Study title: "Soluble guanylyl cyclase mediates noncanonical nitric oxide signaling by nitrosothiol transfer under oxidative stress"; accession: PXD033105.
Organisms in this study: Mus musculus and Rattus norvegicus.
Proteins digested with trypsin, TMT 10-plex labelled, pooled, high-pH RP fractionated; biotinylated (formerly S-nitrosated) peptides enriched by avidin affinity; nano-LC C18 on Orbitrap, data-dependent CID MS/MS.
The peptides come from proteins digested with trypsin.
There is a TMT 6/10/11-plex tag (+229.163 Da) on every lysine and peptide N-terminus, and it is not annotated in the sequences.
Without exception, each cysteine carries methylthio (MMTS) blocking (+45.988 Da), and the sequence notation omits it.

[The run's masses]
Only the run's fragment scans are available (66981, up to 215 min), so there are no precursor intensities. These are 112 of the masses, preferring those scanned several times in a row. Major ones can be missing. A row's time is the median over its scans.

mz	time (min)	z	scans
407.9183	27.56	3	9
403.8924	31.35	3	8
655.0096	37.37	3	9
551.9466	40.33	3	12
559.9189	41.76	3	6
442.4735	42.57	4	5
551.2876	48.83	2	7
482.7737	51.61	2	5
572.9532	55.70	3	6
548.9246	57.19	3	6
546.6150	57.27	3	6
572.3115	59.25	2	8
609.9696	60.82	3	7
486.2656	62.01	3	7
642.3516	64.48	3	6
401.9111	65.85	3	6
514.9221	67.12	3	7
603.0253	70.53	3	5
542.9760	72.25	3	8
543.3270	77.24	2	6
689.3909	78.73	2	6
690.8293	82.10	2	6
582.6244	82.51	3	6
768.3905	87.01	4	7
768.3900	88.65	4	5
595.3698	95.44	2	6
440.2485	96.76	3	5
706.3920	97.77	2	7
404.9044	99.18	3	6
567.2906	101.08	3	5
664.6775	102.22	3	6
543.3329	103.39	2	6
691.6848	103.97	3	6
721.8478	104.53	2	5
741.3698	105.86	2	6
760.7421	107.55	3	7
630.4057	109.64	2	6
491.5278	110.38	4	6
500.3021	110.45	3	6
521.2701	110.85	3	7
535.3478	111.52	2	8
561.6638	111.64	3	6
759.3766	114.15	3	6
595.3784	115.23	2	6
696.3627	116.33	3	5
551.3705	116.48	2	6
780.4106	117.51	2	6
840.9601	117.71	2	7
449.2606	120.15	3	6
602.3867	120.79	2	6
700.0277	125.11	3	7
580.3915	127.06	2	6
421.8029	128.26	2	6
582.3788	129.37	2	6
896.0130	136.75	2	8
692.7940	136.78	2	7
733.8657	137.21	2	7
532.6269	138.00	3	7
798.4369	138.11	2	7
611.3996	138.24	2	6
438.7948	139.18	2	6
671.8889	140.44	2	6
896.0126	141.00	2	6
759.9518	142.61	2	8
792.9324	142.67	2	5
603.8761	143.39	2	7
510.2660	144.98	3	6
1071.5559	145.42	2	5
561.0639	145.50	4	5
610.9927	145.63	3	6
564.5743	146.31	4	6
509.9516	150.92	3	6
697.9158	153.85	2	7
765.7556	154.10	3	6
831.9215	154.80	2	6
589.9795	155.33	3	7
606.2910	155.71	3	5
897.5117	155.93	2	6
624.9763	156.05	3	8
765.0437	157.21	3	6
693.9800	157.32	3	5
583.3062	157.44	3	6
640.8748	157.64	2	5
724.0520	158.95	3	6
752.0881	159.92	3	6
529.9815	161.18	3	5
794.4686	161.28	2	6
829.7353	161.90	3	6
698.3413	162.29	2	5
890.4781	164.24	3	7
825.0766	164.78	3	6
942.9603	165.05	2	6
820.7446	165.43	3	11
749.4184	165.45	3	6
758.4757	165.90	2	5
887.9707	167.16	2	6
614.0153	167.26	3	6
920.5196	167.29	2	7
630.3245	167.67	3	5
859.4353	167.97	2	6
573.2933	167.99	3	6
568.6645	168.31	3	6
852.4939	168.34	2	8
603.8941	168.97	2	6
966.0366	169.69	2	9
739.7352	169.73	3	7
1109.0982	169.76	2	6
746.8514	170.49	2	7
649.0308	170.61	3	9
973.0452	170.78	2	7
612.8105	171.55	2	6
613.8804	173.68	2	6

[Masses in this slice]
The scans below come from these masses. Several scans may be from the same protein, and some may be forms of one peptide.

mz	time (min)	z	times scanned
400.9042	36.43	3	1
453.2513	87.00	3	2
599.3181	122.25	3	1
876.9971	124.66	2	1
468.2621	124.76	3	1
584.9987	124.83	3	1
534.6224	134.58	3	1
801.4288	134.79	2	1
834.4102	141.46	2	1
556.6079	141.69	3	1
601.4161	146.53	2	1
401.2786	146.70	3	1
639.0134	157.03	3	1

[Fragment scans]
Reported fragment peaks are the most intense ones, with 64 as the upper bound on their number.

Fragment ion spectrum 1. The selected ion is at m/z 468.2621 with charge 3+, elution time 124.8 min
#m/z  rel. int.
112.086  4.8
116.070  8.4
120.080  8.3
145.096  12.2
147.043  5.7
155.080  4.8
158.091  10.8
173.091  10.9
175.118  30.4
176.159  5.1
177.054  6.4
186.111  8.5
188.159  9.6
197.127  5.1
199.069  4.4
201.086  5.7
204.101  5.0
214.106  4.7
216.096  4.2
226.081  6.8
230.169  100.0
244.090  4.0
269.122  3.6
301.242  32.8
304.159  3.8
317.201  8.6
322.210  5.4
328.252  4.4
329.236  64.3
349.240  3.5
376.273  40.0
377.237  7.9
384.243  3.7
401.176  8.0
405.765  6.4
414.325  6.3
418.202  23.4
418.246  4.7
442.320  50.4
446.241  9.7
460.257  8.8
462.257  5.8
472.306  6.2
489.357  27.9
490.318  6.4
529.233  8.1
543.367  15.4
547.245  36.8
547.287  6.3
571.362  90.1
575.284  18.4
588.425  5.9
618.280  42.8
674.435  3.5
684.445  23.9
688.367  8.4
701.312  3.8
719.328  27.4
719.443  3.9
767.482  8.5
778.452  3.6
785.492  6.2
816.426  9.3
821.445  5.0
ID: VLELTAENER
Match confidence: very high, 99%
From: CCAAT/enhancer-binding protein beta (Cebpb, P21272, Rattus norvegicus)
Peaks accounted for: 175.118 (y1), 304.159 (y2), 418.202 (y3), 547.245 (y4), 618.280 (y5), 719.328 (y6), 329.236 (b1), 442.320 (b2), 571.362 (b3), 684.445 (b4), 785.492 (b5), 158.091 (y1-NH3), 401.176 (y3-NH3), 529.233 (y4-H2O), 701.312 (y6-H2O), 767.482 (b5-H2O), 301.242 (a1), 414.325 (a2), 543.367 (a3), 462.257 (precursor-H2O+++), 145.096 (int. TA-CO), 155.080 (int. TA-H2O), 173.091 (int. TA), 201.086 (int. AE), 216.096 (int. EN-CO), 226.081 (int. EN-H2O), 244.090 (int. EN), 112.086 (imm(R-NH3)), 230.169 (whole tag)

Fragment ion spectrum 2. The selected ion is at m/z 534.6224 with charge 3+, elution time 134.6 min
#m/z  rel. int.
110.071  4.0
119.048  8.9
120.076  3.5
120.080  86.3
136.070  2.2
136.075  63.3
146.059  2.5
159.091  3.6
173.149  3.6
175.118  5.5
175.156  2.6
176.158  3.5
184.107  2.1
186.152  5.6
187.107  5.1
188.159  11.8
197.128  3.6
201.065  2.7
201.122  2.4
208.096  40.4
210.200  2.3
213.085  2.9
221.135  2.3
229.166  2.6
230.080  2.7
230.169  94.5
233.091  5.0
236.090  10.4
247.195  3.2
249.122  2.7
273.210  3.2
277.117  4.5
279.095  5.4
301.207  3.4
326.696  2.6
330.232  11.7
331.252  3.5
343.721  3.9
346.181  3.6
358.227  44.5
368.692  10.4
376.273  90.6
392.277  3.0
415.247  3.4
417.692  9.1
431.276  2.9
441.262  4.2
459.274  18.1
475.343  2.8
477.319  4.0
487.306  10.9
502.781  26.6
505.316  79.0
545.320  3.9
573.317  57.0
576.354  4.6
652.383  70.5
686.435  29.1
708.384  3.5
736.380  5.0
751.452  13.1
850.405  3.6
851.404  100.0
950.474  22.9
ID: QTNYDVFEK
Match confidence: very high, 99%
From: Small ribosomal subunit protein uS15m (Mrps15, Q5XI37, Rattus norvegicus)
Peaks accounted for: 376.273 (y1), 505.316 (y2), 652.383 (y3), 326.696 (y3++), 751.452 (y4), 358.227 (b1), 459.274 (b2), 573.317 (b3), 736.380 (b4), 851.404 (b5), 950.474 (b6), 487.306 (y2-H2O), 441.262 (b2-H2O), 330.232 (a1), 431.276 (a2), 545.320 (a3), 708.384 (a4), 249.122 (int. FE-CO), 277.117 (int. FE), 279.095 (int. YD), 120.080 (imm(F)), 136.075 (imm(Y)), 230.169 (whole tag)

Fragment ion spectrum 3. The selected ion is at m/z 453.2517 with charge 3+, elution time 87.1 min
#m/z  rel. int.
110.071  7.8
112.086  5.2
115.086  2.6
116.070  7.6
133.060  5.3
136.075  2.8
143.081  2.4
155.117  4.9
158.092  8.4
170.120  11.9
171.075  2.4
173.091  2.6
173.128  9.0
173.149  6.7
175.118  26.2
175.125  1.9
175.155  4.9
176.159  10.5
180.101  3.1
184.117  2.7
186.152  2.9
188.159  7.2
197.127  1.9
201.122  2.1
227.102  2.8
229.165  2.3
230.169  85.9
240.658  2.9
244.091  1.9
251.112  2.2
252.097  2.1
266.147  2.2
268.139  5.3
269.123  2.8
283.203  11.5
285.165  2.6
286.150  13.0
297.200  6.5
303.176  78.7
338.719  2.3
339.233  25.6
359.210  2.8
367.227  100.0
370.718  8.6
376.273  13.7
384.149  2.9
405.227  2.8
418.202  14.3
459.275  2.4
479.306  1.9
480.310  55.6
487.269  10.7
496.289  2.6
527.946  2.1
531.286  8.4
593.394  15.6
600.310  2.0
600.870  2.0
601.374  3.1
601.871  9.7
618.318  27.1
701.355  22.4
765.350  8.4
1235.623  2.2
ID: HLLM[Oxidation]SIDQR
Match confidence: very high, 99%
From: Small ribosomal subunit protein uS15m (Mrps15, Q5XI37, Rattus norvegicus)
Peaks accounted for: 175.118 (y1), 303.176 (y2), 418.202 (y3), 531.286 (y4), 266.147 (y4++), 618.318 (y5), 765.350 (y6), 367.227 (b1), 184.117 (b1++), 480.310 (b2), 240.658 (b2++), 593.394 (b3), 297.200 (b3++), 370.718 (b4++), 158.092 (y1-NH3), 285.165 (y2-H2O), 286.150 (y2-NH3), 600.310 (y5-H2O), 701.355 (y6-CH4SO), 405.227 (b5-H2O++), 339.233 (a1), 173.128 (int. SI-CO), 201.122 (int. SI), 244.091 (int. DQ), 110.071 (imm(H)), 112.086 (imm(R-NH3)), 230.169 (whole tag)

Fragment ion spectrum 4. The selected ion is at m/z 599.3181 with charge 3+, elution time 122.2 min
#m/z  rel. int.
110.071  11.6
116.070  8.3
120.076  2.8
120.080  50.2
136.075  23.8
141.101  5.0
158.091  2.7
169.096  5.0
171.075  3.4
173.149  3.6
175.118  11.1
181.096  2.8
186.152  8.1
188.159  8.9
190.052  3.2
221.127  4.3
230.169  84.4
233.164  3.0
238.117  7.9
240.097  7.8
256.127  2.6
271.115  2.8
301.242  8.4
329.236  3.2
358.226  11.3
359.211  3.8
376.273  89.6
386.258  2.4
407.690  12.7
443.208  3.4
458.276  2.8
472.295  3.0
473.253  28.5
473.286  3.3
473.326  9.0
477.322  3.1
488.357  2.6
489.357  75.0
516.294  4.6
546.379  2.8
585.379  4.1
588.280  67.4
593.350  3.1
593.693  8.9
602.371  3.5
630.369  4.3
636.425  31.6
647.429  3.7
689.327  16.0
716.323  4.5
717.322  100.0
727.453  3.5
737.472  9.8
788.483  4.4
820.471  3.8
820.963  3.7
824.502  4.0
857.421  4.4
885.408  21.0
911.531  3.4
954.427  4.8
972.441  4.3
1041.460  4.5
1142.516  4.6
ID: QDDEPASSTFIK
Match confidence: very high, 99%
From: Small ribosomal subunit protein uS15m (Mrps15, Q5XI37, Rattus norvegicus)
Peaks accounted for: 376.273 (y1), 489.357 (y2), 636.425 (y3), 737.472 (y4), 824.502 (y5), 911.531 (y6), 358.226 (b1), 473.253 (b2), 588.280 (b3), 717.322 (b4), 885.408 (b6), 972.441 (b7), 954.427 (b7-H2O), 1041.460 (b8-H2O), 1142.516 (b9-H2O), 689.327 (a4), 857.421 (a6), 141.101 (int. PA-CO), 169.096 (int. PA), 238.117 (int. PAS-H2O), 256.127 (int. PAS), 120.080 (imm(F)), 230.169 (whole tag)

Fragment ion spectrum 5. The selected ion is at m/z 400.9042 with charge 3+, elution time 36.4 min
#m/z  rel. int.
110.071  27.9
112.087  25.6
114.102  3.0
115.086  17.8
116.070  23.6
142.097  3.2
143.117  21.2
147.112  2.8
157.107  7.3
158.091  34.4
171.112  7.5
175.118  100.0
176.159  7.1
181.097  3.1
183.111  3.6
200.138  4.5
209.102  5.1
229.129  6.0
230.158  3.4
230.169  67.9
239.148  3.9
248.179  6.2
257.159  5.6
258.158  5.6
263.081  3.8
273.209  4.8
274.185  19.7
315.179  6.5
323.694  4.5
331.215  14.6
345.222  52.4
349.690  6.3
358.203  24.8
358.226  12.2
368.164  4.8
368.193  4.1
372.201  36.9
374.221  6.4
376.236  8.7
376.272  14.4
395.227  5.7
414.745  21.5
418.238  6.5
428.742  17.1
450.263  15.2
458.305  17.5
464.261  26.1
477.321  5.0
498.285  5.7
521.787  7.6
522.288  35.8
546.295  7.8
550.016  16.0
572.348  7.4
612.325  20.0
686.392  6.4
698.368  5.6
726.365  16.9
ID: ERNNIAVR
Match confidence: very high, 99%
From: CCAAT/enhancer-binding protein beta (Cebpb, P21272, Rattus norvegicus) (or a close relative)
Peaks accounted for: 175.118 (y1), 274.185 (y2), 345.222 (y3), 458.305 (y4), 572.348 (y5), 686.392 (y6), 258.158 (b2++), 315.179 (b3++), 372.201 (b4++), 428.742 (b5++), 464.261 (b6++), 157.107 (y1-H2O), 158.091 (y1-NH3), 257.159 (y2-NH3), 498.285 (b2-NH3), 612.325 (b3-NH3), 726.365 (b4-NH3), 331.215 (a1), 395.227 (precursor-NH3+++), 143.117 (int. AV-CO), 171.112 (int. AV), 112.087 (imm(R-NH3)), 230.169 (whole tag)

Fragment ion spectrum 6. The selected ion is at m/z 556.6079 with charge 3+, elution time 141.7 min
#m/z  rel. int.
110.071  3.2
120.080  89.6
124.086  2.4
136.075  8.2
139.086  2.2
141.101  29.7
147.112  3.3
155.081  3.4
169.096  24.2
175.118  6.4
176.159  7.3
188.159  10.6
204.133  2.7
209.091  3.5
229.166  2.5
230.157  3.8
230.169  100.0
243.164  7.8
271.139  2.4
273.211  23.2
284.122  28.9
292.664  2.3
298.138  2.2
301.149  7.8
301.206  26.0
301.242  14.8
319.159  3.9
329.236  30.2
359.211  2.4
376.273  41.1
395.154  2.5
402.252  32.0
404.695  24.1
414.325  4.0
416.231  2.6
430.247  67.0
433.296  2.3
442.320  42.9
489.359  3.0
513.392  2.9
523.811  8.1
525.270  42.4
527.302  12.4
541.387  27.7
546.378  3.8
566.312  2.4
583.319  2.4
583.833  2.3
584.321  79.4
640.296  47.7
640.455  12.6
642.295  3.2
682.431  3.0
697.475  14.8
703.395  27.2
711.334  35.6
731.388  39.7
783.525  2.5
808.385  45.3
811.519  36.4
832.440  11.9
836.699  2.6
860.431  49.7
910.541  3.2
ID: AEPGFEPADCK
Match confidence: very high, 99%
From: CCAAT/enhancer-binding protein beta (Cebpb, P21272, Rattus norvegicus)
Peaks accounted for: 376.273 (y1), 525.270 (y2), 640.296 (y3), 711.334 (y4), 808.385 (y5), 404.695 (y5++), 301.206 (b1), 430.247 (b2), 527.302 (b3), 584.321 (b4), 731.388 (b5), 860.431 (b6), 566.312 (b4-H2O), 273.211 (a1), 402.252 (a2), 703.395 (a5), 832.440 (a6), 141.101 (int. PA-CO), 155.081 (int. PG), 169.096 (int. PA), 284.122 (int. EPG), 298.138 (int. EPA), 120.080 (imm(F)), 230.169 (whole tag)

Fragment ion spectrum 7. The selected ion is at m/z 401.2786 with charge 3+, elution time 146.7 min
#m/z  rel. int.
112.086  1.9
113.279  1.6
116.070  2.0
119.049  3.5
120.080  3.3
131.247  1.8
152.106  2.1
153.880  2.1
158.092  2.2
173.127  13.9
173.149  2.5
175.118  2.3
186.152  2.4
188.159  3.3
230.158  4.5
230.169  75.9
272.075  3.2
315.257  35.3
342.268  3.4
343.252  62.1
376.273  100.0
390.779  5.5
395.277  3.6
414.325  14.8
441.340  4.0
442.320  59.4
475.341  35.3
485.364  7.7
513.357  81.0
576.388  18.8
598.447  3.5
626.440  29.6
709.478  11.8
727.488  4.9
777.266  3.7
ID: IVALTVK
Match confidence: very high, 99%
From: Small ribosomal subunit protein uS15m (Mrps15, Q5XI37, Rattus norvegicus)
Peaks accounted for: 376.273 (y1), 475.341 (y2), 576.388 (y3), 343.252 (b1), 442.320 (b2), 513.357 (b3), 626.440 (b4), 727.488 (b5), 709.478 (b5-H2O), 315.257 (a1), 414.325 (a2), 485.364 (a3), 598.447 (a4), 395.277 (precursor-H2O+++), 230.169 (whole tag)

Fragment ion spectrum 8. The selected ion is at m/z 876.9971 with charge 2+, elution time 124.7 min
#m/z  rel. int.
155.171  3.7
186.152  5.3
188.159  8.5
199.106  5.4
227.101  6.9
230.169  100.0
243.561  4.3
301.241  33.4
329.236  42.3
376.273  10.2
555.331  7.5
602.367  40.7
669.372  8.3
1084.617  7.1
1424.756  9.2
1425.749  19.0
ID: VPENPSNALPEK
Match confidence: high, 90%
From: Small ribosomal subunit protein uS15m (Mrps15, Q5XI37, Rattus norvegicus)
Peaks accounted for: 376.273 (y1), 602.367 (y3), 1084.617 (y8), 1424.756 (y11), 329.236 (b1), 555.331 (b3), 669.372 (b4), 301.241 (a1), 199.106 (int. PE-CO), 227.101 (int. PE), 230.169 (whole tag)

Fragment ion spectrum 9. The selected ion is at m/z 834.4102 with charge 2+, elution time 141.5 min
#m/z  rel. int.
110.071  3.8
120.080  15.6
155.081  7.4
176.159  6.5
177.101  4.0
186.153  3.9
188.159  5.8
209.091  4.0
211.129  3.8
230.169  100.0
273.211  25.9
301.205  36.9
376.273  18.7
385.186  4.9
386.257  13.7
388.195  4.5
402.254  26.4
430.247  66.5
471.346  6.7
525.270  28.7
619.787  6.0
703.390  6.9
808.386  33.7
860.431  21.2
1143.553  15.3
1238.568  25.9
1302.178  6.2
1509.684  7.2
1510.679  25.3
The same neutral mass as scan 6, in a different charge state and at about the same time. Recurring here: that scan's b1, b2, b6, y1, y2 and y5.
ID: AEPGFEPADCK
Match confidence: very high, 99%
From: CCAAT/enhancer-binding protein beta (Cebpb, P21272, Rattus norvegicus)
Peaks accounted for: 376.273 (y1), 525.270 (y2), 808.386 (y5), 1238.568 (y9), 619.787 (y9++), 301.205 (b1), 430.247 (b2), 860.431 (b6), 1143.553 (b9), 273.211 (a1), 402.254 (a2), 155.081 (int. PG), 120.080 (imm(F)), 230.169 (whole tag)

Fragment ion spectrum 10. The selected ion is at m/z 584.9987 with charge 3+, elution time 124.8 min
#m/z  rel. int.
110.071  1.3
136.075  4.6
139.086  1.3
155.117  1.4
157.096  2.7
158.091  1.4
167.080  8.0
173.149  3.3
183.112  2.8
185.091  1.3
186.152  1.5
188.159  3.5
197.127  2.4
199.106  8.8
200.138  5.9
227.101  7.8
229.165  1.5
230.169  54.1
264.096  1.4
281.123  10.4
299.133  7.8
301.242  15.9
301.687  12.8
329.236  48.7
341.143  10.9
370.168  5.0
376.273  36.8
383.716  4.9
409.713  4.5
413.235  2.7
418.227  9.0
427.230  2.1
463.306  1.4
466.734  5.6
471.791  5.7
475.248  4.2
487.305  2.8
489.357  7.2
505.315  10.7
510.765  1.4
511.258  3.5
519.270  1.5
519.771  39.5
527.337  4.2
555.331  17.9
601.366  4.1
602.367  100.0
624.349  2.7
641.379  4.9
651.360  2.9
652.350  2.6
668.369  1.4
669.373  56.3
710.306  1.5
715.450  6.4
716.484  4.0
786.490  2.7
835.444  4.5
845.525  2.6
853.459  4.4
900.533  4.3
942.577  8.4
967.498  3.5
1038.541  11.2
Same neutral mass as scan 8, at another charge and at about the same time. The peaks in common include scan 8's b1, b3, b4, y1 and y3.
ID: VPENPSNALPEK
Match confidence: very high, 99%
From: Small ribosomal subunit protein uS15m (Mrps15, Q5XI37, Rattus norvegicus)
Peaks accounted for: 376.273 (y1), 505.315 (y2), 602.367 (y3), 301.687 (y3++), 715.450 (y4), 786.490 (y5), 900.533 (y6), 329.236 (b1), 555.331 (b3), 669.373 (b4), 853.459 (b6), 967.498 (b7), 1038.541 (b8), 487.305 (y2-H2O), 651.360 (b4-H2O), 652.350 (b4-NH3), 835.444 (b6-H2O), 301.242 (a1), 527.337 (a3), 641.379 (a4), 157.096 (int. PS-CO), 167.080 (int. PS-H2O), 185.091 (int. PS), 199.106 (int. PE-CO), 227.101 (int. PE), 281.123 (int. NPS-H2O), 299.133 (int. NPS), 341.143 (int. PEN), 370.168 (int. PSNA), 230.169 (whole tag)

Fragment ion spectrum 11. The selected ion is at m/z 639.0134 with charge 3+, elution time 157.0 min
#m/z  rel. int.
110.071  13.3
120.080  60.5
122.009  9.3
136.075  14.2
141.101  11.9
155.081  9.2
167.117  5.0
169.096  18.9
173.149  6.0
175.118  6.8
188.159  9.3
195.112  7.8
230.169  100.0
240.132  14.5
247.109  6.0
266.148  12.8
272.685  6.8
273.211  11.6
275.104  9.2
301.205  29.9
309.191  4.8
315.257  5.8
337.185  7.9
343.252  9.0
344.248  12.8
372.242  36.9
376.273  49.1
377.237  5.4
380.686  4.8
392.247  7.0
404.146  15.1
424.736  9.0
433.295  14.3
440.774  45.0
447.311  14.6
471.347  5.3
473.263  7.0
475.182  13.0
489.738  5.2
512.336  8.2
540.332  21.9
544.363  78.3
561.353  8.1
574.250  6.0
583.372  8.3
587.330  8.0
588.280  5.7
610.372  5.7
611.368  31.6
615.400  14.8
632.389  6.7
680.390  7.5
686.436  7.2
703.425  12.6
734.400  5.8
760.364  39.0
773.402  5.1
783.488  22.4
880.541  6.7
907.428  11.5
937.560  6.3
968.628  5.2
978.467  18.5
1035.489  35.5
ID: AAPAACFAGPPAAPAK
Match confidence: very high, 99%
From: CCAAT/enhancer-binding protein beta (Cebpb, P21272, Rattus norvegicus)
Peaks accounted for: 376.273 (y1), 447.311 (y2), 544.363 (y3), 272.685 (y3++), 615.400 (y4), 686.436 (y5), 783.488 (y6), 392.247 (y6++), 880.541 (y7), 440.774 (y7++), 937.560 (y8), 301.205 (b1), 372.242 (b2), 540.332 (b4), 611.368 (b5), 760.364 (b6), 907.428 (b7), 978.467 (b8), 1035.489 (b9), 273.211 (a1), 344.248 (a2), 512.336 (a4), 583.372 (a5), 141.101 (int. AP-CO), 155.081 (int. GP), 167.117 (int. PP-CO), 169.096 (int. AP), 195.112 (int. PP), 240.132 (int. APA), 266.148 (int. PPA), 337.185 (int. PPAA), 120.080 (imm(F)), 230.169 (whole tag)

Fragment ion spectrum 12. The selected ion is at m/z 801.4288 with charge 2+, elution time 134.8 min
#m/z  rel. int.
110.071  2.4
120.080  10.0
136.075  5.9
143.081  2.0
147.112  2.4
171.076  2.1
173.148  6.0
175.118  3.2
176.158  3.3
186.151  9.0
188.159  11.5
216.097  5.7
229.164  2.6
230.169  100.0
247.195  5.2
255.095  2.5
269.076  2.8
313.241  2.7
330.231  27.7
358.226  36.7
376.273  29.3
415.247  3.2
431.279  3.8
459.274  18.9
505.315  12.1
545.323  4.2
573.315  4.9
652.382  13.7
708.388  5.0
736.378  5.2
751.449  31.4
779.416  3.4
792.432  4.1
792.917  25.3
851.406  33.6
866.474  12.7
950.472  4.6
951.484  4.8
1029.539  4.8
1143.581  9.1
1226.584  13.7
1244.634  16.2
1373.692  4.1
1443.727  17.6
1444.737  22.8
Same neutral mass as scan 2, at another charge and at about the same time. The peaks in common include that scan's b3, b4, b5, b6, y1, y2, y3 and y4.
ID: QTNYDVFEK
Match confidence: very high, 99%
From: Small ribosomal subunit protein uS15m (Mrps15, Q5XI37, Rattus norvegicus)
Peaks accounted for: 376.273 (y1), 505.315 (y2), 652.382 (y3), 751.449 (y4), 866.474 (y5), 1029.539 (y6), 1143.581 (y7), 1244.634 (y8), 358.226 (b1), 459.274 (b2), 573.315 (b3), 736.378 (b4), 851.406 (b5), 950.472 (b6), 1226.584 (b8), 330.231 (a1), 431.279 (a2), 545.323 (a3), 708.388 (a4), 792.917 (precursor-NH3++), 216.097 (int. TN), 120.080 (imm(F)), 136.075 (imm(Y)), 230.169 (whole tag), 951.484 (b6 isotope)

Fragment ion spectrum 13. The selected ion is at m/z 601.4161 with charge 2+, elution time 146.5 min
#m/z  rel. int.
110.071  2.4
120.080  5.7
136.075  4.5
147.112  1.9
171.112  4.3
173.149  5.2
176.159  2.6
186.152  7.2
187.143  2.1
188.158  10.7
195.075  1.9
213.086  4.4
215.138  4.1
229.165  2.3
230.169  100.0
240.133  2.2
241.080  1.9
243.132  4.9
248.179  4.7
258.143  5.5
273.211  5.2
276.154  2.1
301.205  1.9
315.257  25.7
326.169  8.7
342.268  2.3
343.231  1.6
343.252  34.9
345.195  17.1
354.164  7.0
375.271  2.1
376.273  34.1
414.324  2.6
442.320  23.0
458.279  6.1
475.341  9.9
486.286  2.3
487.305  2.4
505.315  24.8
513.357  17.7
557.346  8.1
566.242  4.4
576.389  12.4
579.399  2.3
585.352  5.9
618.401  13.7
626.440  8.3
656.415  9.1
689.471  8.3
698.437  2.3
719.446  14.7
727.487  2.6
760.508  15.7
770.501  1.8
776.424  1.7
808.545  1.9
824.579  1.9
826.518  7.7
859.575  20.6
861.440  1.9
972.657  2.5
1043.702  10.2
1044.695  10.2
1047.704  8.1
Same neutral mass as scan 7, at another charge and at about the same time. Recurring here: that scan's b1, b2, b3, b4, b5, y1, y2 and y3.
ID: IVALTVK
Match confidence: very high, 99%
From: Small ribosomal subunit protein uS15m (Mrps15, Q5XI37, Rattus norvegicus)
Peaks accounted for: 376.273 (y1), 475.341 (y2), 576.389 (y3), 689.471 (y4), 760.508 (y5), 859.575 (y6), 343.252 (b1), 442.320 (b2), 513.357 (b3), 626.440 (b4), 727.487 (b5), 808.545 (b6-H2O), 315.257 (a1), 414.324 (a2), 230.169 (whole tag)

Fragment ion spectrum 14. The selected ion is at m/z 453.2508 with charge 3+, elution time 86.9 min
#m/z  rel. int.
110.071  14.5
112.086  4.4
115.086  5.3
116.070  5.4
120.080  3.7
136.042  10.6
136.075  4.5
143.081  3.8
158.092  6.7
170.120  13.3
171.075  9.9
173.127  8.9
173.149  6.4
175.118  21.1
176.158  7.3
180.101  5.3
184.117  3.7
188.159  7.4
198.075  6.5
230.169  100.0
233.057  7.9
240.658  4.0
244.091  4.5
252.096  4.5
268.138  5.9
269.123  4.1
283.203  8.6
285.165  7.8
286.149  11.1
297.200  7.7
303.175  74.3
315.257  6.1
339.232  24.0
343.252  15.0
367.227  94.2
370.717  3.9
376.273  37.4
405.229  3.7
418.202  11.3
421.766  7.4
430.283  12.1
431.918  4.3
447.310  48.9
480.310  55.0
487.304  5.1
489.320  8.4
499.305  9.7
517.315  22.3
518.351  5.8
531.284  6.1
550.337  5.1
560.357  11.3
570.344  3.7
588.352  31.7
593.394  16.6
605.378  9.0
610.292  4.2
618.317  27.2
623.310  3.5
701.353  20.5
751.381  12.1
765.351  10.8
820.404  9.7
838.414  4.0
Same precursor as scan 3 and at about the same time. Shared peaks include that scan's b3++, b4++, y1, y2, y3, y4, y5 and y6.
ID: HLLM[Oxidation]SIDQR
Match confidence: very high, 99%
From: Small ribosomal subunit protein uS15m (Mrps15, Q5XI37, Rattus norvegicus)
Peaks accounted for: 175.118 (y1), 303.175 (y2), 418.202 (y3), 531.284 (y4), 618.317 (y5), 765.351 (y6), 367.227 (b1), 184.117 (b1++), 480.310 (b2), 240.658 (b2++), 593.394 (b3), 297.200 (b3++), 370.717 (b4++), 158.092 (y1-NH3), 285.165 (y2-H2O), 286.149 (y2-NH3), 701.353 (y6-CH4SO), 405.229 (b5-H2O++), 339.232 (a1), 431.918 (precursor-CH4SO+++), 244.091 (int. DQ), 110.071 (imm(H)), 112.086 (imm(R-NH3)), 230.169 (whole tag)

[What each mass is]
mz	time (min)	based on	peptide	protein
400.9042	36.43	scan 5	ERNNIAVR	Cebpb (or a close relative)
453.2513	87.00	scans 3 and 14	HLLM[Oxidation]SIDQR	Mrps15
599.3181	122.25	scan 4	QDDEPASSTFIK	Mrps15
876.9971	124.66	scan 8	VPENPSNALPEK	Mrps15
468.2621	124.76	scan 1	VLELTAENER	Cebpb
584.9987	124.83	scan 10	VPENPSNALPEK	Mrps15
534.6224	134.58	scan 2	QTNYDVFEK	Mrps15
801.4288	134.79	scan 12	QTNYDVFEK	Mrps15
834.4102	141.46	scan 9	AEPGFEPADCK	Cebpb
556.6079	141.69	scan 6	AEPGFEPADCK	Cebpb
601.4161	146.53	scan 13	IVALTVK	Mrps15
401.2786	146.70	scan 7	IVALTVK	Mrps15
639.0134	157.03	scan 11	AAPAACFAGPPAAPAK	Cebpb

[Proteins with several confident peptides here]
- Scans 1, 5, 6, 9 and 11: 4 peptides of CCAAT/enhancer-binding protein beta (Cebpb, P21272, Rattus norvegicus). These scans cover residues 135-145, 197-212, 231-238 and 255-264 of its 297 residues. 1 of the peptides could also come from a close relative.
- Scans 2, 3, 4, 7, 8, 10, 12, 13 and 14: 5 peptides of Small ribosomal subunit protein uS15m (Mrps15, Q5XI37, Rattus norvegicus). These scans cover residues 62-73, 129-135, 155-163, 172-180 and 242-253 of its 257 residues.